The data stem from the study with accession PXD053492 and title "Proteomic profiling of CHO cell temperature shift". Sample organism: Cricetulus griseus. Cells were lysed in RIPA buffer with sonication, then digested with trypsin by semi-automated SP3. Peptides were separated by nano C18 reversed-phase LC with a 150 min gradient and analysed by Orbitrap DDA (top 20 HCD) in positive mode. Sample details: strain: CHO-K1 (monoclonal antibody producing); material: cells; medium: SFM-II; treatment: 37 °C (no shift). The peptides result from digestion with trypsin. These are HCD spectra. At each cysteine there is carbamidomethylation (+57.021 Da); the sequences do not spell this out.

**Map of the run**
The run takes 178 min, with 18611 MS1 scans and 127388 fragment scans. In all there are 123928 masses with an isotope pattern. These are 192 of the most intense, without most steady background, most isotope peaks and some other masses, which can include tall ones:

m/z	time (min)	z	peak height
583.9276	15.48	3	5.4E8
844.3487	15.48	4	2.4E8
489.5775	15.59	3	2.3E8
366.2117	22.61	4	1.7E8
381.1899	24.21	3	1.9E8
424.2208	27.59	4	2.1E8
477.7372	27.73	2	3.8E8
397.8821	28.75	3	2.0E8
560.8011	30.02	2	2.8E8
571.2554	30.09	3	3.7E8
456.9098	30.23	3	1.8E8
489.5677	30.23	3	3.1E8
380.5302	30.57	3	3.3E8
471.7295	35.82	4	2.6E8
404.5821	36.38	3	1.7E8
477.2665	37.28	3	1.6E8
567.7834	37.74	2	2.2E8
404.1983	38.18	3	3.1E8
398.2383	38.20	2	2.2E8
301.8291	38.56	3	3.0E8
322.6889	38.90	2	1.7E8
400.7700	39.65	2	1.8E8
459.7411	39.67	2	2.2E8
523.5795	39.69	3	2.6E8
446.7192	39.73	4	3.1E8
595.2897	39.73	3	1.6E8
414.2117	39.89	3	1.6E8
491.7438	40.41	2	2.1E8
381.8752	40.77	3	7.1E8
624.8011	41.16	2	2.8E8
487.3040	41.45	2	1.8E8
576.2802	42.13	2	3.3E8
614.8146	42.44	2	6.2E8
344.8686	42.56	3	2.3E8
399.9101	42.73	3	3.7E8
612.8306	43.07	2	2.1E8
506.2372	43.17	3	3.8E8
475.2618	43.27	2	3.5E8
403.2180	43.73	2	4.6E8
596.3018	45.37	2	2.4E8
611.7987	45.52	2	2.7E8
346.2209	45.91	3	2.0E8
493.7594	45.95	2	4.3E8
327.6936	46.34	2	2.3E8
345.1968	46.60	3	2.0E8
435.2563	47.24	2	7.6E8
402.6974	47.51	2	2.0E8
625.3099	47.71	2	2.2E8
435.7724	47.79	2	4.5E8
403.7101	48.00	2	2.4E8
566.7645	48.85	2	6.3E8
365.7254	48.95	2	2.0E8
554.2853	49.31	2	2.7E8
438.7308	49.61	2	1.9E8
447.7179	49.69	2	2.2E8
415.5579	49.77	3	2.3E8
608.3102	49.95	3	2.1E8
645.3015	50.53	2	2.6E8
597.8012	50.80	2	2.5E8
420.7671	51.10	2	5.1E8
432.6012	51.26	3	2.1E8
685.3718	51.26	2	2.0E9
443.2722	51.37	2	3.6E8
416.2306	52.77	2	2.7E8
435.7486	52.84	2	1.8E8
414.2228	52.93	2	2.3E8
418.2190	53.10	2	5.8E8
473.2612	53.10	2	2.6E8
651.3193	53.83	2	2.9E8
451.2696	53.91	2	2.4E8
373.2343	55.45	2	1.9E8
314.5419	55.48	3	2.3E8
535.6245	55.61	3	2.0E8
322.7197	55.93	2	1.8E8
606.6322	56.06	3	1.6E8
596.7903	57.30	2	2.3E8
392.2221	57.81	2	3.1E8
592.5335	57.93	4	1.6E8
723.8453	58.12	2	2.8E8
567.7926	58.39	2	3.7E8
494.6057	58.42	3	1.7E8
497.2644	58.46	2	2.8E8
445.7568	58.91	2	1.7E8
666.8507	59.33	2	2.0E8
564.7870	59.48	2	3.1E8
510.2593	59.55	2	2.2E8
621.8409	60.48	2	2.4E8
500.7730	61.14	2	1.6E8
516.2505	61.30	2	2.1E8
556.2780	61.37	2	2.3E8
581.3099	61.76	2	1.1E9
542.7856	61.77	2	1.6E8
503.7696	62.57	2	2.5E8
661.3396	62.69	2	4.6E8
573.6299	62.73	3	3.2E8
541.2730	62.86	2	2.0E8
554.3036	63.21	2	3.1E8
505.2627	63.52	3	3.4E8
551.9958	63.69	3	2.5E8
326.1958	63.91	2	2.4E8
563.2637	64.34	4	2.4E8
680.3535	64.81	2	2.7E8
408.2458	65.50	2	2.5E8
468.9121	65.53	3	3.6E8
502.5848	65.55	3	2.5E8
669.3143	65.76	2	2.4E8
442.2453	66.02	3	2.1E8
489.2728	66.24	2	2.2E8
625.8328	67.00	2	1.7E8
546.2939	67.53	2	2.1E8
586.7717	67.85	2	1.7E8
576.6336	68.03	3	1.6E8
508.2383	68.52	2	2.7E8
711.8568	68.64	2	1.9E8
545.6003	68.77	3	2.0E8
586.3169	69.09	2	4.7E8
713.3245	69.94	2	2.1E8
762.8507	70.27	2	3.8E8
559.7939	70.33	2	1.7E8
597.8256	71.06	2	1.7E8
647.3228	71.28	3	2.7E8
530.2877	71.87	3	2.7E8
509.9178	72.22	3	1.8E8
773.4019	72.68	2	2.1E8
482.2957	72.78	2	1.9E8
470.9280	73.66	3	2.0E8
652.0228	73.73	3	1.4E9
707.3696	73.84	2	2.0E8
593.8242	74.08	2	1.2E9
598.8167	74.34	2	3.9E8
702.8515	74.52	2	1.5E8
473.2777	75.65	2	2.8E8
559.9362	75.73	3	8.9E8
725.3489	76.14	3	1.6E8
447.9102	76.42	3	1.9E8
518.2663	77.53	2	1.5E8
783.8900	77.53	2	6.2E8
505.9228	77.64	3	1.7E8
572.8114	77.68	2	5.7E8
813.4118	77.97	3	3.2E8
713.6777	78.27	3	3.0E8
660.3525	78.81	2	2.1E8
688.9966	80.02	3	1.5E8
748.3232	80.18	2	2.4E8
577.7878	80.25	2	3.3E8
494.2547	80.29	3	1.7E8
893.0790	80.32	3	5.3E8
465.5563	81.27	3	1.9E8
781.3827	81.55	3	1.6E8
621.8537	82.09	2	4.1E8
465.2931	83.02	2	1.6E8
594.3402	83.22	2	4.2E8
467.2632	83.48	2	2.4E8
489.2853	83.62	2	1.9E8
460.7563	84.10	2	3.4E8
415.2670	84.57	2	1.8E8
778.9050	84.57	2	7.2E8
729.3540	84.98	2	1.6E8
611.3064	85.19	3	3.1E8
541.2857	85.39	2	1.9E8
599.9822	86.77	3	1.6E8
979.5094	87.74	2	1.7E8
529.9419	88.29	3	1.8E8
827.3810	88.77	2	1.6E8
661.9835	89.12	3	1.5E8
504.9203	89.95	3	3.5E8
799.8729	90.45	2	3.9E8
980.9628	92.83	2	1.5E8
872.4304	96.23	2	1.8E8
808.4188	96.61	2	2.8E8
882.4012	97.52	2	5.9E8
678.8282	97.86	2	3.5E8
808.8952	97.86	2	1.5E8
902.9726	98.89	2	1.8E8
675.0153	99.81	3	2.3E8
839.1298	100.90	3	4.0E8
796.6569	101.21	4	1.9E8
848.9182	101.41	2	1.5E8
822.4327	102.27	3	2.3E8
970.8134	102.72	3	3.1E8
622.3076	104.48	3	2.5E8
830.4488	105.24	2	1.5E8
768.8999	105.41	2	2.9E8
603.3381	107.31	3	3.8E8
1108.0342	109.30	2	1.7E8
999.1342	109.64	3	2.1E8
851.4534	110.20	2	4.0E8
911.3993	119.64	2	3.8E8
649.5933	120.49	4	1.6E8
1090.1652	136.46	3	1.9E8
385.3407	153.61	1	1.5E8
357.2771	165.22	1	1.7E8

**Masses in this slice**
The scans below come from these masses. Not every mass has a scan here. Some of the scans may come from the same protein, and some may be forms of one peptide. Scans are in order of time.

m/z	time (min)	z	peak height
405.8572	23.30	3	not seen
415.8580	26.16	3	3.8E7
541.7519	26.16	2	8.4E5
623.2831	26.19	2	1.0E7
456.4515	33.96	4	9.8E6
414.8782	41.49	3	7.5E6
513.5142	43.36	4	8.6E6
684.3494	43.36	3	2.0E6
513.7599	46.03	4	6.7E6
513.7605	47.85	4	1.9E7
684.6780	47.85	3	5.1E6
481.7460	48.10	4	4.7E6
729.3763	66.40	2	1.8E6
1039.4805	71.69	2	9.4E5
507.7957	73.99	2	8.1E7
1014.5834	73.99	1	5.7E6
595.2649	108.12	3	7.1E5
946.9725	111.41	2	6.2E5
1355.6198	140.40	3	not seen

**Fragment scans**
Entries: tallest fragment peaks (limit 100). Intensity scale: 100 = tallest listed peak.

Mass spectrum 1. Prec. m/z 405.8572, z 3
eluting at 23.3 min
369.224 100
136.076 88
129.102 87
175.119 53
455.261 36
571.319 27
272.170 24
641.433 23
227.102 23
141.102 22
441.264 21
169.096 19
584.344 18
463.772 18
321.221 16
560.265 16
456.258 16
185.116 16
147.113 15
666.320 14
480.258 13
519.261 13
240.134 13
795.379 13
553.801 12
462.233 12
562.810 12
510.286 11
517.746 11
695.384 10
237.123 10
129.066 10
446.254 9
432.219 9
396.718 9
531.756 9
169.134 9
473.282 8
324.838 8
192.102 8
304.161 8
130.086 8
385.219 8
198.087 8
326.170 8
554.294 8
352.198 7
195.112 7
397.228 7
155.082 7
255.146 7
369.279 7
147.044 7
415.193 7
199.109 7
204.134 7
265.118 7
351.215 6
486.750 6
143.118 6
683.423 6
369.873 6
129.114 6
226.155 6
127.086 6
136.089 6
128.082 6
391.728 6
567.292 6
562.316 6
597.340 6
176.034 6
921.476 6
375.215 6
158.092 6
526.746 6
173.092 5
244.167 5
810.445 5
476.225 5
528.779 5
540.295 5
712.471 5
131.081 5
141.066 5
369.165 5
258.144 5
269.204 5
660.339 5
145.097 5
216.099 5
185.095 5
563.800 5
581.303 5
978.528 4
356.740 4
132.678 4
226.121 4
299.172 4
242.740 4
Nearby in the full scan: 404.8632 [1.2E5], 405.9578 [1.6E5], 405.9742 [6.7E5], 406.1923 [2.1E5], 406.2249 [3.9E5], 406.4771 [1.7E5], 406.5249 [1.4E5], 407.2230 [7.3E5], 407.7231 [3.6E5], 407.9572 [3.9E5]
Peptide candidates:
#1 YEKEFSQER [99%]
Fragment matches:
129.114: imm(R)
136.076: imm(Y)
158.092: y1-NH3
175.119: y1
265.118: a2
304.161: y2
415.193: y3-NH3
432.219: y3
462.233: y7²⁺
517.746: y8-H2O²⁺
666.320: y5

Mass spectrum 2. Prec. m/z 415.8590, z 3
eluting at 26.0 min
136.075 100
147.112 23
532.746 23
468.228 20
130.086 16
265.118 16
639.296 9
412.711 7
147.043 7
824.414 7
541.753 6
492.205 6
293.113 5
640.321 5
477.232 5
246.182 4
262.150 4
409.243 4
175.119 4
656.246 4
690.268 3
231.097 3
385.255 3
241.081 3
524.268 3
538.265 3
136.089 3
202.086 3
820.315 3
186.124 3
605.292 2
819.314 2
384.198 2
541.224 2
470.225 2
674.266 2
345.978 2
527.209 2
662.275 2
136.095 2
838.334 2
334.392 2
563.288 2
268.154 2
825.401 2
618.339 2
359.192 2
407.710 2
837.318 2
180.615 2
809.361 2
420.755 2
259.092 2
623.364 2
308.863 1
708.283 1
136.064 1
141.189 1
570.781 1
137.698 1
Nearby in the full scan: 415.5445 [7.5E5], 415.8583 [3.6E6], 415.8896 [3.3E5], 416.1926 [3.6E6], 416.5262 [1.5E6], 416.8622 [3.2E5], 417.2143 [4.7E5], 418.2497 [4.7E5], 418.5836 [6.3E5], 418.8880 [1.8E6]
Peptide candidates:
#1 YEEGKDDYVK [99%]
Fragment matches:
130.086: y1-NH3
136.075: imm(Y)
147.112: y1
186.124: int. GK
231.097: int. EE-CO
241.081: int. EE-H2O
246.182: y2
259.092: int. EE
265.118: a2
293.113: b2
384.198: y6²⁺
409.243: y3
412.711: y7²⁺
468.228: y8-H2O²⁺
477.232: y8²⁺
524.268: y4
532.746: y9-H2O²⁺
541.224: b9-H2O²⁺
541.753: y9²⁺
639.296: y5
819.314: b7-H2O
824.414: y7
837.318: b7

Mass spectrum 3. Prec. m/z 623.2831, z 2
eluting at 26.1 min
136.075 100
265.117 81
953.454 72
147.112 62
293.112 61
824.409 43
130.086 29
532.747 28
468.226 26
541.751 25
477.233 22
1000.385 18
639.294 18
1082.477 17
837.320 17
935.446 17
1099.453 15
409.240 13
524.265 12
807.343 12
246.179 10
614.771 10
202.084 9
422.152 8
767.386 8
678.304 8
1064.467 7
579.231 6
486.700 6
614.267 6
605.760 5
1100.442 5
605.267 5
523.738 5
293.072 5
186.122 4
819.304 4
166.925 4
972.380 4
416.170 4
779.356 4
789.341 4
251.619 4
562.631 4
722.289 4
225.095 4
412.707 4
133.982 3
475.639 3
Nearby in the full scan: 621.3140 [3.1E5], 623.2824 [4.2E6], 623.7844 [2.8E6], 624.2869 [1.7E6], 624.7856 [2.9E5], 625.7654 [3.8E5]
The same neutral mass as scan 2, at another charge and at about the same time. Recurring here: scan 2's y2, y3, y4, y5, y7, y7²⁺, y8²⁺ and y9²⁺.
Peptide candidates:
#1 YEEGKDDYVK [99%]
Fragment matches:
130.086: y1-NH3
136.075: imm(Y)
147.112: y1
186.122: int. GK
246.179: y2
265.117: a2
293.112: b2
409.240: y3
412.707: y7²⁺
422.152: b3
468.226: y8-H2O²⁺
477.233: y8²⁺
524.265: y4
532.747: y9-H2O²⁺
541.751: y9²⁺
614.267: precursor-H2O²⁺
614.771: precursor-NH3²⁺
639.294: y5
722.289: b6
767.386: y6
819.304: b7-H2O
824.409: y7
837.320: b7
935.446: y8-H2O
953.454: y8
1000.385: b8
1064.467: y9-H2O
1082.477: y9
1099.453: b9

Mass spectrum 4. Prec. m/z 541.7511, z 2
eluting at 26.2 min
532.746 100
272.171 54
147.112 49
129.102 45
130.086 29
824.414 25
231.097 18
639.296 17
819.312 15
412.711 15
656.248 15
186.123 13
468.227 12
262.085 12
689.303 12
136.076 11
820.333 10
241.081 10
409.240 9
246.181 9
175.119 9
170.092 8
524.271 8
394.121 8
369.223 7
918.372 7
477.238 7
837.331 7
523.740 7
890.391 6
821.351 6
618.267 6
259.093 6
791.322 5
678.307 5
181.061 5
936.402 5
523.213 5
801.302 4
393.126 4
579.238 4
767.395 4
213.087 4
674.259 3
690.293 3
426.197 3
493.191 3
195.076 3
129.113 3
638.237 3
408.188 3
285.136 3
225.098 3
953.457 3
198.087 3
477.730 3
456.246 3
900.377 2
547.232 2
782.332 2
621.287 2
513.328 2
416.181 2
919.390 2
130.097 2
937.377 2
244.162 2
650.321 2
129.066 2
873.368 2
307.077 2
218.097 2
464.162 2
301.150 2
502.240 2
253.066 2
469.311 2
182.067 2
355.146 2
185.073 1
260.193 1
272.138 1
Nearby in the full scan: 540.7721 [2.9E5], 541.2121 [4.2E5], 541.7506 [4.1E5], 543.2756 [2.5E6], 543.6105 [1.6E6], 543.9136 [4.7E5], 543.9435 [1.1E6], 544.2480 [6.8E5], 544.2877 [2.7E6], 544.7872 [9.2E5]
Against scan 3, this peptide measures about 163.06 Da lighter. The two peak together, so the shorter may have broken off the longer in the ion source. Recurring here: scan 3's y3, y4, y5, y6, y7, y7²⁺, y8 and y8²⁺. Moved by the same mass: scan 3's b3 to 259.093 (b2 here), b7 to 674.259 (b6 here), b8 to 837.331 (b7 here), b9 to 936.402 (b8 here).
Peptide candidates:
#1 EEGKDDYVK [99%]
Fragment matches:
129.102: y1-H2O
130.086: y1-NH3
136.076: imm(Y)
147.112: y1
186.123: int. GK
231.097: a2
241.081: b2-H2O
246.181: y2
259.093: b2
301.150: int. GKD
394.121: int. DDY
409.240: y3
412.711: y7²⁺
426.197: b4-H2O
468.227: y8-H2O²⁺
477.238: y8²⁺
493.191: int. DDYV
524.271: y4
532.746: precursor-H2O²⁺
621.287: y5-H2O
639.296: y5
656.248: b6-H2O
674.259: b6
767.395: y6
819.312: b7-H2O
824.414: y7
837.331: b7
918.372: b8-H2O
936.402: b8
953.457: y8

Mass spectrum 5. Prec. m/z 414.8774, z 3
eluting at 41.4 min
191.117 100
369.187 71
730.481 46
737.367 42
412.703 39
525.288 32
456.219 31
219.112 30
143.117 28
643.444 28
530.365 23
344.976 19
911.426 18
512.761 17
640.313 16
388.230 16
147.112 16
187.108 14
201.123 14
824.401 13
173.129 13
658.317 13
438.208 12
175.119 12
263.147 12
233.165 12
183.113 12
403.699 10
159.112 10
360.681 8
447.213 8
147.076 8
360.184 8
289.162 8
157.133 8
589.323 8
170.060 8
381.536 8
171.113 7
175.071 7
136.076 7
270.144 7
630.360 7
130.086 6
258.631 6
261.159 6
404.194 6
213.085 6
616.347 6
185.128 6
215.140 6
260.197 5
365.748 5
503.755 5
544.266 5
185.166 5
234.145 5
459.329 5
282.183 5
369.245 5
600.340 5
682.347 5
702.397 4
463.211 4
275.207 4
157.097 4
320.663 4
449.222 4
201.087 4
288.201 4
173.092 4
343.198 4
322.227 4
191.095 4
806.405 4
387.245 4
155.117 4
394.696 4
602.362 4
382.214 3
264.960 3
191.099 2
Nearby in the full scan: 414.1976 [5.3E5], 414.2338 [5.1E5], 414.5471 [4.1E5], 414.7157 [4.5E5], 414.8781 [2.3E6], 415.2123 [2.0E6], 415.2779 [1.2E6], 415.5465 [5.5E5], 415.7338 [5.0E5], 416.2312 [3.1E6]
Peptide candidates:
#1 AFLSSPDHVNR [99%]
Fragment matches:
147.076: int. SS-CO
173.129: int. LS-CO
175.071: int. SS
175.119: y1
183.113: int. LS-H2O
191.117: a2
201.123: int. LS
213.085: int. PD
219.112: b2
233.165: int. FL-CO
261.159: int. FL
263.147: y4²⁺
289.162: y2
320.663: y5²⁺
360.184: y6-H2O²⁺
369.187: y6²⁺
388.230: y3
403.699: y7-H2O²⁺
404.194: y7-NH3²⁺
412.703: y7²⁺
447.213: y8-H2O²⁺
456.219: y8²⁺
503.755: y9-H2O²⁺
512.761: y9²⁺
525.288: y4
640.313: y5
737.367: y6
824.401: y7
911.426: y8

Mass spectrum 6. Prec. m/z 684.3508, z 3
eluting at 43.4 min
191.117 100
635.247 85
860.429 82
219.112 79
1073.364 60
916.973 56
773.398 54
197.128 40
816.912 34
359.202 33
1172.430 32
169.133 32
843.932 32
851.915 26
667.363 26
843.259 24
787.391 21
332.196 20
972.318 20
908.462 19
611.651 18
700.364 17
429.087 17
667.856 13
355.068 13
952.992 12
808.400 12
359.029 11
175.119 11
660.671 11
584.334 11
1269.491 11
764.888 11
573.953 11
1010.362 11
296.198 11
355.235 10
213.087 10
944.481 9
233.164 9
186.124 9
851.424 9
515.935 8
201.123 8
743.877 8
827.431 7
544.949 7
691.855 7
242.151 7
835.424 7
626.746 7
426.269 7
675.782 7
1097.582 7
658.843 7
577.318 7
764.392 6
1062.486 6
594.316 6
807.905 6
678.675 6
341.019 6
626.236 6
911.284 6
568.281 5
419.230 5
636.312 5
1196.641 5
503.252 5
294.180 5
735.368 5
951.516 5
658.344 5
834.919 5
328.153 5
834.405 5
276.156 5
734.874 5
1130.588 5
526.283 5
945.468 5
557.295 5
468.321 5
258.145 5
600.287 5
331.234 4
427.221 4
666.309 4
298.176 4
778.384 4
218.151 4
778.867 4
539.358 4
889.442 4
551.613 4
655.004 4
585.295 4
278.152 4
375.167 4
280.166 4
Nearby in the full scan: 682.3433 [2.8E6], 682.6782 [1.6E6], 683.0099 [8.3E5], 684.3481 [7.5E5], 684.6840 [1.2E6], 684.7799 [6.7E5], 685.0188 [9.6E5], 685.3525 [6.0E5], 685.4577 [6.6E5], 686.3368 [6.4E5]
Compared with scan 5, the neutral mass is about 808.42 Da heavier. The peaks in common include that scan's b2. Moved by the same mass, divided by the ion's charge: scan 5's y2 to 1097.582 (y10 here), y3 to 1196.641 (y11 here), y4²⁺ to 667.363 (y12²⁺ here), y6²⁺ to 773.398 (y14²⁺ here), y7²⁺ to 816.912 (y15²⁺ here).
Peptide candidates:
#1 AFLSSPDHVNRPINGNGKQ [99%]
Fragment matches:
186.124: int. GK
191.117: a2
201.123: int. LS
213.087: int. PD
219.112: b2
258.145: y2-NH3
332.196: b3
419.230: b4
503.252: y5
573.953: y16³⁺
585.295: b6-H2O
611.651: y17³⁺
658.843: y12-NH3²⁺
660.671: y18³⁺
667.363: y12²⁺
678.675: precursor-NH3³⁺
764.392: y14-H2O²⁺
764.888: y14-NH3²⁺
773.398: y14²⁺
807.905: y15-H2O²⁺
808.400: y15-NH3²⁺
816.912: y15²⁺
827.431: y8
851.424: b16-H2O²⁺
851.915: b16-NH3²⁺
860.429: b16²⁺
908.462: y17-NH3²⁺
916.973: y17²⁺
944.481: b18-NH3²⁺
952.992: b18²⁺
1097.582: y10
1196.641: y11

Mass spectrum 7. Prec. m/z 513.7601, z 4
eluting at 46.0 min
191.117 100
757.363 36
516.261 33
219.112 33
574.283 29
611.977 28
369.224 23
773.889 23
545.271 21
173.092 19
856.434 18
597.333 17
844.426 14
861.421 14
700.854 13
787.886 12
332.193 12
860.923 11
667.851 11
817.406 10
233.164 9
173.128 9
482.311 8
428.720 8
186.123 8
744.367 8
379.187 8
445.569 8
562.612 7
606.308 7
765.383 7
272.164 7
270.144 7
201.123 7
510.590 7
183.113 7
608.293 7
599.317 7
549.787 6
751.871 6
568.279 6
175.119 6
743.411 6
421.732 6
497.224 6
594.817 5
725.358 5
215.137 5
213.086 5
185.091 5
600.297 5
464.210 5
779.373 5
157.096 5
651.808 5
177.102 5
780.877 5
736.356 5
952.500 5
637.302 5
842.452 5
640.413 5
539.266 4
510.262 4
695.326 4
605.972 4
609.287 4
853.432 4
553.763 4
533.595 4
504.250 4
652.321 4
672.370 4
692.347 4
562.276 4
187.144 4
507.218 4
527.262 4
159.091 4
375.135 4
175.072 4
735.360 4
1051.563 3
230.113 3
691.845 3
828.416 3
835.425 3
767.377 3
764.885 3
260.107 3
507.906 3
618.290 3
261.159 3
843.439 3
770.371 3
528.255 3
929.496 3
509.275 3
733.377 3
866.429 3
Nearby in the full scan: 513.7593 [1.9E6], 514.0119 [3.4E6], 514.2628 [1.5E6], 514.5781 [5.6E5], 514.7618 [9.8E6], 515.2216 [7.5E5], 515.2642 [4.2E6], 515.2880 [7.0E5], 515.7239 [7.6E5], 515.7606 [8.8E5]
Compared with scan 6, this peptide measures about 0.98 Da heavier. Recurring here: that scan's b2 and b3. Shifted by that mass, divided by the ion's charge: that scan's b16²⁺ to 860.923, y8 to 828.416, y12²⁺ to 667.851, y14²⁺ to 773.889, y15²⁺ to 817.406.
Peptide candidates:
#1 AFLSSPDHVNRPINGN[Deamidated]GKQ [70%]
#2 AFLSSPDHVNRPIN[Deamidated]GNGKQ [20%]
#3 AFLSSPDHVNRPINGNGKQ[Deamidated] [5%]
Too few site-determining ions to place the modification firmly.
Fragment matches for the first candidate:
157.096: int. SP-CO
173.128: int. LS-CO
175.072: int. SS
183.113: int. LS-H2O
185.091: int. SP
186.123: int. GK
191.117: a2
201.123: int. LS
213.086: int. PD
219.112: b2
233.164: int. FL-CO
261.159: int. FL
332.193: b3
445.569: y12³⁺
516.261: y14³⁺
545.271: y15³⁺
549.787: y10²⁺
574.283: b16³⁺
599.317: y11²⁺
611.977: y17³⁺
618.290: y6
652.321: b12-H2O²⁺
667.851: y12²⁺
725.358: y13²⁺
764.885: y14-H2O²⁺
765.383: y14-NH3²⁺
773.889: y14²⁺
817.406: y15²⁺
828.416: y8
860.923: b16²⁺
861.421: b16²⁺+i

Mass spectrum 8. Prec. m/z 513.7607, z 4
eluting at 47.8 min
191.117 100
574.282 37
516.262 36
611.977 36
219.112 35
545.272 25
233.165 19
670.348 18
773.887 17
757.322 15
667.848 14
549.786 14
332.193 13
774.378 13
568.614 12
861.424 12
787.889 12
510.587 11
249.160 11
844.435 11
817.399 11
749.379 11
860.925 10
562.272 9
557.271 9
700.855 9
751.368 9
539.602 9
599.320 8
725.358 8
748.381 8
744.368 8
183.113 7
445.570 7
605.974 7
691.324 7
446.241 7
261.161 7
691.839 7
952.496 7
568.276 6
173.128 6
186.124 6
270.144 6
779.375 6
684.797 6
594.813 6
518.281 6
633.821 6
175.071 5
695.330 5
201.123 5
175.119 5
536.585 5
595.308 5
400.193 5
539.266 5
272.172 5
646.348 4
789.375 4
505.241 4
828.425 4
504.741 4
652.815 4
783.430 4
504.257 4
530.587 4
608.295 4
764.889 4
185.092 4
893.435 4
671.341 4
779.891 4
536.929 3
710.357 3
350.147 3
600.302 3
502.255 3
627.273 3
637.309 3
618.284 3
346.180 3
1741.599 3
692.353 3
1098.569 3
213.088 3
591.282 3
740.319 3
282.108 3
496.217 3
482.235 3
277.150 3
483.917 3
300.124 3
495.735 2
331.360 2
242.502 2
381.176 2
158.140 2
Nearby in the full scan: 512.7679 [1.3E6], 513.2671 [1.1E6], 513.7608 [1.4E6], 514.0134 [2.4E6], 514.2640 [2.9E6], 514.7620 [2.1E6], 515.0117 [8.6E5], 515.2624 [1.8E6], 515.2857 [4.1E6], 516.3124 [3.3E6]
Relative to scan 6, this peptide measures about 0.98 Da heavier. Shared peaks include that scan's b2 and b3. Moved by the same mass, divided by the ion's charge: that scan's b16²⁺ to 860.925, y8 to 828.425, y10 to 1098.569, y12²⁺ to 667.848, y14²⁺ to 773.887.
Peptide candidates:
#1 AFLSSPDHVNRPIN[Deamidated]GNGKQ [75%]
#2 AFLSSPDHVNRPINGN[Deamidated]GKQ [20%]
Too few site-determining ions to place the modification firmly.
Fragment matches for the first candidate:
173.128: int. LS-CO
175.071: int. SS
183.113: int. LS-H2O
185.092: int. SP
186.124: int. GK
191.117: a2
201.123: int. LS
213.088: int. PD
219.112: b2
233.165: int. FL-CO
261.161: int. FL
332.193: b3
350.147: int. PDH
445.570: y12³⁺
446.241: y4
483.917: y13³⁺
516.262: y14³⁺
545.272: y15³⁺
549.786: y10²⁺
574.282: b16³⁺
599.320: y11²⁺
611.977: y17³⁺
618.284: y6
652.815: b12-NH3²⁺
667.848: y12²⁺
725.358: y13²⁺
764.889: y14-H2O²⁺
773.887: y14²⁺
817.399: y15²⁺
828.425: y8
860.925: b16²⁺
861.424: b16²⁺+i
1098.569: y10

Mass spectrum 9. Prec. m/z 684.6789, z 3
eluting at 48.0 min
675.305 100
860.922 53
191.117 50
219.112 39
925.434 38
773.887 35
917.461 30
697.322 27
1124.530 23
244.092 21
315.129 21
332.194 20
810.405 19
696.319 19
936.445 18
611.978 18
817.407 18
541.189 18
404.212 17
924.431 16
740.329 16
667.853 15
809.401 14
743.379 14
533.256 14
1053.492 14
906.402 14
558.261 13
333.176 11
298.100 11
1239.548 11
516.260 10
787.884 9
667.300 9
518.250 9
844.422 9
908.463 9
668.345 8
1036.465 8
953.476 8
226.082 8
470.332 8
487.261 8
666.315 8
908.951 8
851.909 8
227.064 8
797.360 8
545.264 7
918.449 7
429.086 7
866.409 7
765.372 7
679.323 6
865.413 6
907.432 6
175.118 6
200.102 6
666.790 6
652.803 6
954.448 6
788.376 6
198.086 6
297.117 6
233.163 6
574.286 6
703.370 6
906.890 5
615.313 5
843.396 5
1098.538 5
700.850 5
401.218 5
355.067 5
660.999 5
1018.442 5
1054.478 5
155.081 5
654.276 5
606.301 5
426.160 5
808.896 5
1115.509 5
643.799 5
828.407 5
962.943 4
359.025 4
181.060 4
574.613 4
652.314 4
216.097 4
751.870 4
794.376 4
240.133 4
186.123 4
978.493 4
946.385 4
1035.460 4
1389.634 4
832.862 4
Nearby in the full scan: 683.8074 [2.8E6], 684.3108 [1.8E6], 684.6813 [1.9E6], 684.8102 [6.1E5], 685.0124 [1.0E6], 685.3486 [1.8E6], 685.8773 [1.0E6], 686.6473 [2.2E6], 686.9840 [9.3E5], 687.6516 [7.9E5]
Peptide candidates:
#1 AFLSSPDHVNRPINGNGKQ[Deamidated] [35%]
#2 AFLSSPDHVNRPINGN[Deamidated]GKQ [25%]
#3 AFLSSPDHVNRPIN[Deamidated]GNGKQ [15%]
Too few site-determining ions to place the modification firmly.
Fragment matches for the first candidate:
191.117: a2
219.112: b2
332.194: b3
333.176: y3
401.218: b4-H2O
574.286: y16³⁺
611.978: y17³⁺
660.999: y18³⁺
667.853: y12²⁺
765.372: y14-NH3²⁺
773.887: y14²⁺
808.896: y15-NH3²⁺
817.407: y15²⁺
828.407: y8
851.909: b16-NH3²⁺
860.922: y16²⁺
908.463: y17-H2O²⁺
908.951: y17-NH3²⁺
917.461: y17²⁺
936.445: b9-H2O

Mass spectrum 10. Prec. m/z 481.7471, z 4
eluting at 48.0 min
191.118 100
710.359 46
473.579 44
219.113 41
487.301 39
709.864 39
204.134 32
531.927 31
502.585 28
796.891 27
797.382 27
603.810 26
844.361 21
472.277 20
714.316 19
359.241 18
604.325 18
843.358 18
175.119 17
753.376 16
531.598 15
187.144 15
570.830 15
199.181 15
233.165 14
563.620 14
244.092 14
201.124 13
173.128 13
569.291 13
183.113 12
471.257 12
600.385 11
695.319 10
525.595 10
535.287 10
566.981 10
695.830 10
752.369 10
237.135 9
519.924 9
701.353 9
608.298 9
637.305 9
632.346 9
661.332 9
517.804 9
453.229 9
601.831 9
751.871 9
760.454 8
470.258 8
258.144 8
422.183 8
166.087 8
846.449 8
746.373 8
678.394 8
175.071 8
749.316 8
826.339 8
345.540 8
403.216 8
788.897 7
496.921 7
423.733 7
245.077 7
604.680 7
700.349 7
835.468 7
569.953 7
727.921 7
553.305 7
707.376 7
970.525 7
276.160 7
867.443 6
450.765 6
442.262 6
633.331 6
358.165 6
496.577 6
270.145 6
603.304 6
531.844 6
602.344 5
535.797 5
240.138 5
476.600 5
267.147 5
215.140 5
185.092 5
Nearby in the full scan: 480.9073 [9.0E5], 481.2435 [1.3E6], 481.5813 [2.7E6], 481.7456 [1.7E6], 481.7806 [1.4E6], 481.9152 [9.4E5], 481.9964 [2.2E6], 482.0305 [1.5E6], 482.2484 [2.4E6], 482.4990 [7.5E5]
Peptide candidates:
#1 AFLSSPDHVNRPIN[Deamidated]GNGK [45%]
#2 AFLSSPDHVNRPINGN[Deamidated]GK [45%]
Too few site-determining ions to place the modification firmly.
Fragment matches for the first candidate:
191.118: a2
204.134: y2
219.113: b2
473.579: y13³⁺
502.585: y14³⁺
531.598: y15³⁺
535.287: y10²⁺
569.291: y16³⁺
603.304: b6
603.810: y11²⁺
661.332: b12²⁺
700.349: y7
701.353: y13-NH3²⁺
709.864: y13²⁺
753.376: y14²⁺
796.891: y15²⁺
970.525: y9

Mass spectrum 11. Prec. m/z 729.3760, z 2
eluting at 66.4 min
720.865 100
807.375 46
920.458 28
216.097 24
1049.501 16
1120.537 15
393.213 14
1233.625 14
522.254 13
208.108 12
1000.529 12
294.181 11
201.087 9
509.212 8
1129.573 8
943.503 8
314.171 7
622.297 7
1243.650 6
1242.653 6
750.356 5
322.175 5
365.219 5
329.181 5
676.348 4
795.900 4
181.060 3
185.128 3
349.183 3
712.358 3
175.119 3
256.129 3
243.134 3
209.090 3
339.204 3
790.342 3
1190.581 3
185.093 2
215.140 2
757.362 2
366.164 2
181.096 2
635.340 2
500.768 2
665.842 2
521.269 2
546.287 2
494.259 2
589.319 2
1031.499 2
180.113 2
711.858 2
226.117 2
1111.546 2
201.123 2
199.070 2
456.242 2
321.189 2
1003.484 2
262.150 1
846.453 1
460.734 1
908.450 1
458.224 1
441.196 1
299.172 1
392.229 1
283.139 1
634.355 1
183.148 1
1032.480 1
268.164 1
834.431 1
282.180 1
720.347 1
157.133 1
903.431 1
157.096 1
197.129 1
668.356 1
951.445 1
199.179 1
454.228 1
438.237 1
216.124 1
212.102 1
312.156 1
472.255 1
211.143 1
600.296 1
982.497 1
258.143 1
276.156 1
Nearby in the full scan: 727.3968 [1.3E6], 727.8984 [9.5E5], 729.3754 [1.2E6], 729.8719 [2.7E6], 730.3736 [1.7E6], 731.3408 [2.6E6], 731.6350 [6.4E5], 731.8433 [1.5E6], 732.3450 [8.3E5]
Peptide candidates:
#1 SQLEGPGLSAEIEK [99%]
Fragment matches:
199.070: b2-NH3
212.102: int. GPG
216.097: b2
258.143: y2-H2O
268.164: int. PGL
276.156: y2
312.156: b3-NH3
314.171: int. AEI
329.181: b3
441.196: b4-NH3
458.224: b4
472.255: y9²⁺
500.768: y10²⁺
589.319: y5
676.348: y6
720.865: precursor-NH3²⁺
846.453: y8
943.503: y9
1000.529: y10
1129.573: y11
1242.653: y12
1243.650: y12+i
Likely co-fragmented peptide: QPIAEIGQICSSR (2+), giving y1 175.119, b2 226.117, y2 262.150, b3 339.204, y3 349.183, y4 509.212, y5 622.297, y6 750.356, y7 807.375, y8 920.458, y9 1049.501, y10 1120.537, y11 1233.625

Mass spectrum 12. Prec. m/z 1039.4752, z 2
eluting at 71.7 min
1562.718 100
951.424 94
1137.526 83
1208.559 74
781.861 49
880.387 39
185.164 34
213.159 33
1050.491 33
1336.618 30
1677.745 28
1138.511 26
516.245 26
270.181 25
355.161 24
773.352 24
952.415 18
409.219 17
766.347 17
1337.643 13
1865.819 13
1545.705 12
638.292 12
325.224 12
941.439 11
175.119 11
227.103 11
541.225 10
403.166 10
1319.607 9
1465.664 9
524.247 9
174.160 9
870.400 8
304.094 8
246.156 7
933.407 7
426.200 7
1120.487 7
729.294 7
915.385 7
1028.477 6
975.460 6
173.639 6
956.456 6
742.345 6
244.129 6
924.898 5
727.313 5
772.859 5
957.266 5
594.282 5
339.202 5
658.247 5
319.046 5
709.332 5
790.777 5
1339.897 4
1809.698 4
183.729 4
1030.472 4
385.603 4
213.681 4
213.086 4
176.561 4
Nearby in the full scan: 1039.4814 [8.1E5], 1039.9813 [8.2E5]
Peptide candidates:
#1 LVGMDPEQASVANQNDYAR [90%]
Fragment matches:
175.119: y1
185.164: a2
213.086: int. DP
213.159: b2
227.103: int. PE
246.156: y2
270.181: b3
304.094: int. GMD
355.161: int. PEQ
403.166: int. VGMD
409.219: y3
426.200: int. PEQA
516.245: b5
524.247: y4
638.292: y5
742.345: b7
766.347: y6
772.859: y14-H2O²⁺
773.352: y14-NH3²⁺
781.861: y14²⁺
870.400: b8
880.387: y7
924.898: y17-NH3²⁺
933.407: y17²⁺
941.439: b9
951.424: y8
1028.477: b10
1030.472: precursor-H2O²⁺
1050.491: y9
1137.526: y10
1208.559: y11
1319.607: y12-NH3
1336.618: y12
1465.664: y13
1562.718: y14
1677.745: y15
1865.819: y17

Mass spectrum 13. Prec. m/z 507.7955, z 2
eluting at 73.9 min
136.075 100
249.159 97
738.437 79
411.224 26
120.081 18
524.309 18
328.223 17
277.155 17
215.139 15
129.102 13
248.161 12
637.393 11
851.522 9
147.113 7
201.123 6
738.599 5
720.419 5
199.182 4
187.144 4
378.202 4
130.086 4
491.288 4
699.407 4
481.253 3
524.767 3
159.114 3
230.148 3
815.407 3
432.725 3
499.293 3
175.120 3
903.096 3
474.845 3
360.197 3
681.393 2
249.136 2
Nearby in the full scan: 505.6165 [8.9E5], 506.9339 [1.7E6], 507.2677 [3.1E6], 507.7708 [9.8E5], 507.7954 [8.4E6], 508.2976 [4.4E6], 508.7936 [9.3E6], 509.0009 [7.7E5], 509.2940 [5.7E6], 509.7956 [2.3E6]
Peptide candidates:
#1 YITLIYTK [99%]
Fragment matches:
129.102: y1-H2O
130.086: y1-NH3
136.075: imm(Y)
147.113: y1
187.144: int. IT-CO
215.139: int. IT
230.148: y2-H2O
248.161: y2
249.159: a2
277.155: b2
328.223: int. ITL
360.197: b3-H2O
378.202: b3
411.224: y3
491.288: b4
524.309: y4
637.393: y5
738.437: y6
851.522: y7

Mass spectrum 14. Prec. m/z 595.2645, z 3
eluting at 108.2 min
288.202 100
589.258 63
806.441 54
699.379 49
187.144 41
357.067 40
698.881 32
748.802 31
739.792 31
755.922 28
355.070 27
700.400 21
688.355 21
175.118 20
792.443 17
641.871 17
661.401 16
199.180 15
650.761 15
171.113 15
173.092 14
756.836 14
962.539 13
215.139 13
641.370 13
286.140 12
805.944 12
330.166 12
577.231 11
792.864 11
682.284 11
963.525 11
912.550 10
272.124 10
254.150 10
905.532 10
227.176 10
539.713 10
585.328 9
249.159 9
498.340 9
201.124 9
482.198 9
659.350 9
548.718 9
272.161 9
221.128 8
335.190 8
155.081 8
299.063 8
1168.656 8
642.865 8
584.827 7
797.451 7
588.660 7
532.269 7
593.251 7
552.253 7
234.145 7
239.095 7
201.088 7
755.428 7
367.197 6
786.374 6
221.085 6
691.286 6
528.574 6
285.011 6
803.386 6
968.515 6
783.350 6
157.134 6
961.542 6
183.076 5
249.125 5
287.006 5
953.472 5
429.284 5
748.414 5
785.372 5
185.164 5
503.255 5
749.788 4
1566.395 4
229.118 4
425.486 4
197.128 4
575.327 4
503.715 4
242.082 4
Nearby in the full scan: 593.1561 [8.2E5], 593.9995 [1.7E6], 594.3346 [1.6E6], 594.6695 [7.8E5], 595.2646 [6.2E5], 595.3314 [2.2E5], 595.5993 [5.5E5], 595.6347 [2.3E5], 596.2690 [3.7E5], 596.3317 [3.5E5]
Peptide candidates:
#1 EAALVDMVNDGVEDLR, carrying a calcium ion in place of two protons (+37.947 Da) at an undetermined site [90%]
Fragment matches:
173.092: a2
175.118: y1
183.076: b2-H2O
201.088: b2
272.124: b3
286.140: int. GVE
288.202: y2
367.197: b4-H2O
528.574: y14³⁺
532.269: y4
552.253: y15³⁺
589.258: precursor-H2O³⁺
593.251: y10²⁺
650.761: y11²⁺
688.355: y6
691.286: y12-H2O²⁺
756.836: y13²⁺
783.350: y14-H2O²⁺

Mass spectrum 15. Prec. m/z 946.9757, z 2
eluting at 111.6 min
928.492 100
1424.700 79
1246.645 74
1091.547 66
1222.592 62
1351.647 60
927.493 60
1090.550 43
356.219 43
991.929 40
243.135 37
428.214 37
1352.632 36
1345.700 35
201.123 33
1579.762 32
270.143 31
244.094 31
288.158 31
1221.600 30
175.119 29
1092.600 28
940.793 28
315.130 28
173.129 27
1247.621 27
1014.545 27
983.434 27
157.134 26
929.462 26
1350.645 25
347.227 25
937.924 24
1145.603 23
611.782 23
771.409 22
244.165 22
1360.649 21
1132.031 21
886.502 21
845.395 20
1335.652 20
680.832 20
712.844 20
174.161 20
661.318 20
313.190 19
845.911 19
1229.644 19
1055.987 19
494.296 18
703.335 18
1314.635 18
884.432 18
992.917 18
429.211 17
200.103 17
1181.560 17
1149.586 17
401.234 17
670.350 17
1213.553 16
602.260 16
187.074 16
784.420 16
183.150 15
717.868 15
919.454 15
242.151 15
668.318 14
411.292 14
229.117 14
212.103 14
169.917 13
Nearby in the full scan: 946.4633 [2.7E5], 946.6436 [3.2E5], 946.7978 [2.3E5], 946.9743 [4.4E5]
Peptide candidates:
#1 TVSEMVTMQLDQELLR [99%]
Fragment matches:
173.129: a2
175.119: y1
201.123: b2
270.143: b3-H2O
288.158: b3
886.502: y7
1014.545: y8
1145.603: y9
1246.645: y10
1345.700: y11

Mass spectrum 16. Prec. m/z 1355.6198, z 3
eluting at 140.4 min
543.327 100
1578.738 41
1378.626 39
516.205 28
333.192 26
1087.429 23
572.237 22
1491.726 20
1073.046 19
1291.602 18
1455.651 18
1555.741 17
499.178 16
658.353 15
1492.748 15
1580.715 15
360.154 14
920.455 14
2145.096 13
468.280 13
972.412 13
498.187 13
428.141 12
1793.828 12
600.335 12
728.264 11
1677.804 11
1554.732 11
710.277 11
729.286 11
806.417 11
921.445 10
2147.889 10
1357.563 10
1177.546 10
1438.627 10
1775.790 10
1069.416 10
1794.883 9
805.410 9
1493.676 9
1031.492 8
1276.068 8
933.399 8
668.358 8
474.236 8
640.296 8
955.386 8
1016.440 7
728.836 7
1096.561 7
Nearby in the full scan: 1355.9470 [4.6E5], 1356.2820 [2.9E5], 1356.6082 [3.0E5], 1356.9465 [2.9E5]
Peptide candidates:
#1 QNSDAPDPFDPTAVVAEFENQDVSLSNEQDFDPLWK [90%]
Fragment matches:
333.192: y2
360.154: int. DPF
428.141: b4-NH3
468.280: int. PTAVV
498.187: b5-H2O
499.178: b5-NH3
516.205: b5
543.327: y4
572.237: int. PDPFD
658.353: y5
710.277: b7-H2O
805.410: y6
920.455: y7
955.386: b9-NH3
972.412: b9
1031.492: y8-NH3
1069.416: b10-H2O
1087.429: b10
1177.546: y9
1291.602: y10
1378.626: y11
1438.627: b14-NH3
1455.651: b14
1491.726: y12
1554.732: b15
1555.741: b15+i
1578.738: y13
1677.804: y14
1775.790: y15-NH3

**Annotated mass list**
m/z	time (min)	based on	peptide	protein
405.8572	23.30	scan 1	YEKEFSQER	Zdhhc20
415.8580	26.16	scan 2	YEEGKDDYVK	Gstp1
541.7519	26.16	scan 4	EEGKDDYVK	Gstp1
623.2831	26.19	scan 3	YEEGKDDYVK	Gstp1
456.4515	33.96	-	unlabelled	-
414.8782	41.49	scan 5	AFLSSPDHVNR	Gstp1
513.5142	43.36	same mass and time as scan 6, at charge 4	AFLSSPDHVNRPINGNGKQ	Gstp1
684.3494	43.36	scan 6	AFLSSPDHVNRPINGNGKQ	Gstp1
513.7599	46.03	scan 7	AFLSSPDHVNRPINGN[Deamidated]GKQ (site uncertain)	Gstp1
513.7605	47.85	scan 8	AFLSSPDHVNRPIN[Deamidated]GNGKQ (site uncertain)	Gstp1
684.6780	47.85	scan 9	AFLSSPDHVNRPINGNGKQ[Deamidated] (only a guess)	Gstp1, if the peptide is right
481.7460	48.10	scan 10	AFLSSPDHVNRPIN[Deamidated]GNGK (site uncertain)	Gstp1
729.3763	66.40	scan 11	SQLEGPGLSAEIEK	Ptpdc1
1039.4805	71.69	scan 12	LVGMDPEQASVANQNDYAR	Zdhhc20
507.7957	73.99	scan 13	YITLIYTK	Gstp1
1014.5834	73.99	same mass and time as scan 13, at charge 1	YITLIYTK	Gstp1
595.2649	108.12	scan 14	EAALVDMVNDGVEDLR + a calcium ion in place of two protons (+37.947 Da) (site open)	Gstp1
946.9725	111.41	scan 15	TVSEMVTMQLDQELLR	Ptpdc1
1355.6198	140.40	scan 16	QNSDAPDPFDPTAVVAEFENQDVSLSNEQDFDPLWK	Ptpdc1

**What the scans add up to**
- Scans 1 and 12: 2 peptides of Palmitoyltransferase (Zdhhc20, A0A8C2M959). These scans cover residues 103-111 and 305-323 of its 374 residues.
- Scans 2, 3, 4, 5, 6, 7, 8, 10, 13 and 14: 7 peptides of Glutathione S-transferase (Gstp1, A0A8C2MT86). These scans cover residues 86-101, 104-121 and 192-210 of its 210 residues. Scan 9 may belong here too.
- Scans 11, 15 and 16: 3 peptides of Protein tyrosine phosphatase domain-containing protein 1 (Ptpdc1, A0A9J7JJ14). These scans cover residues 357-422 of its 799 residues.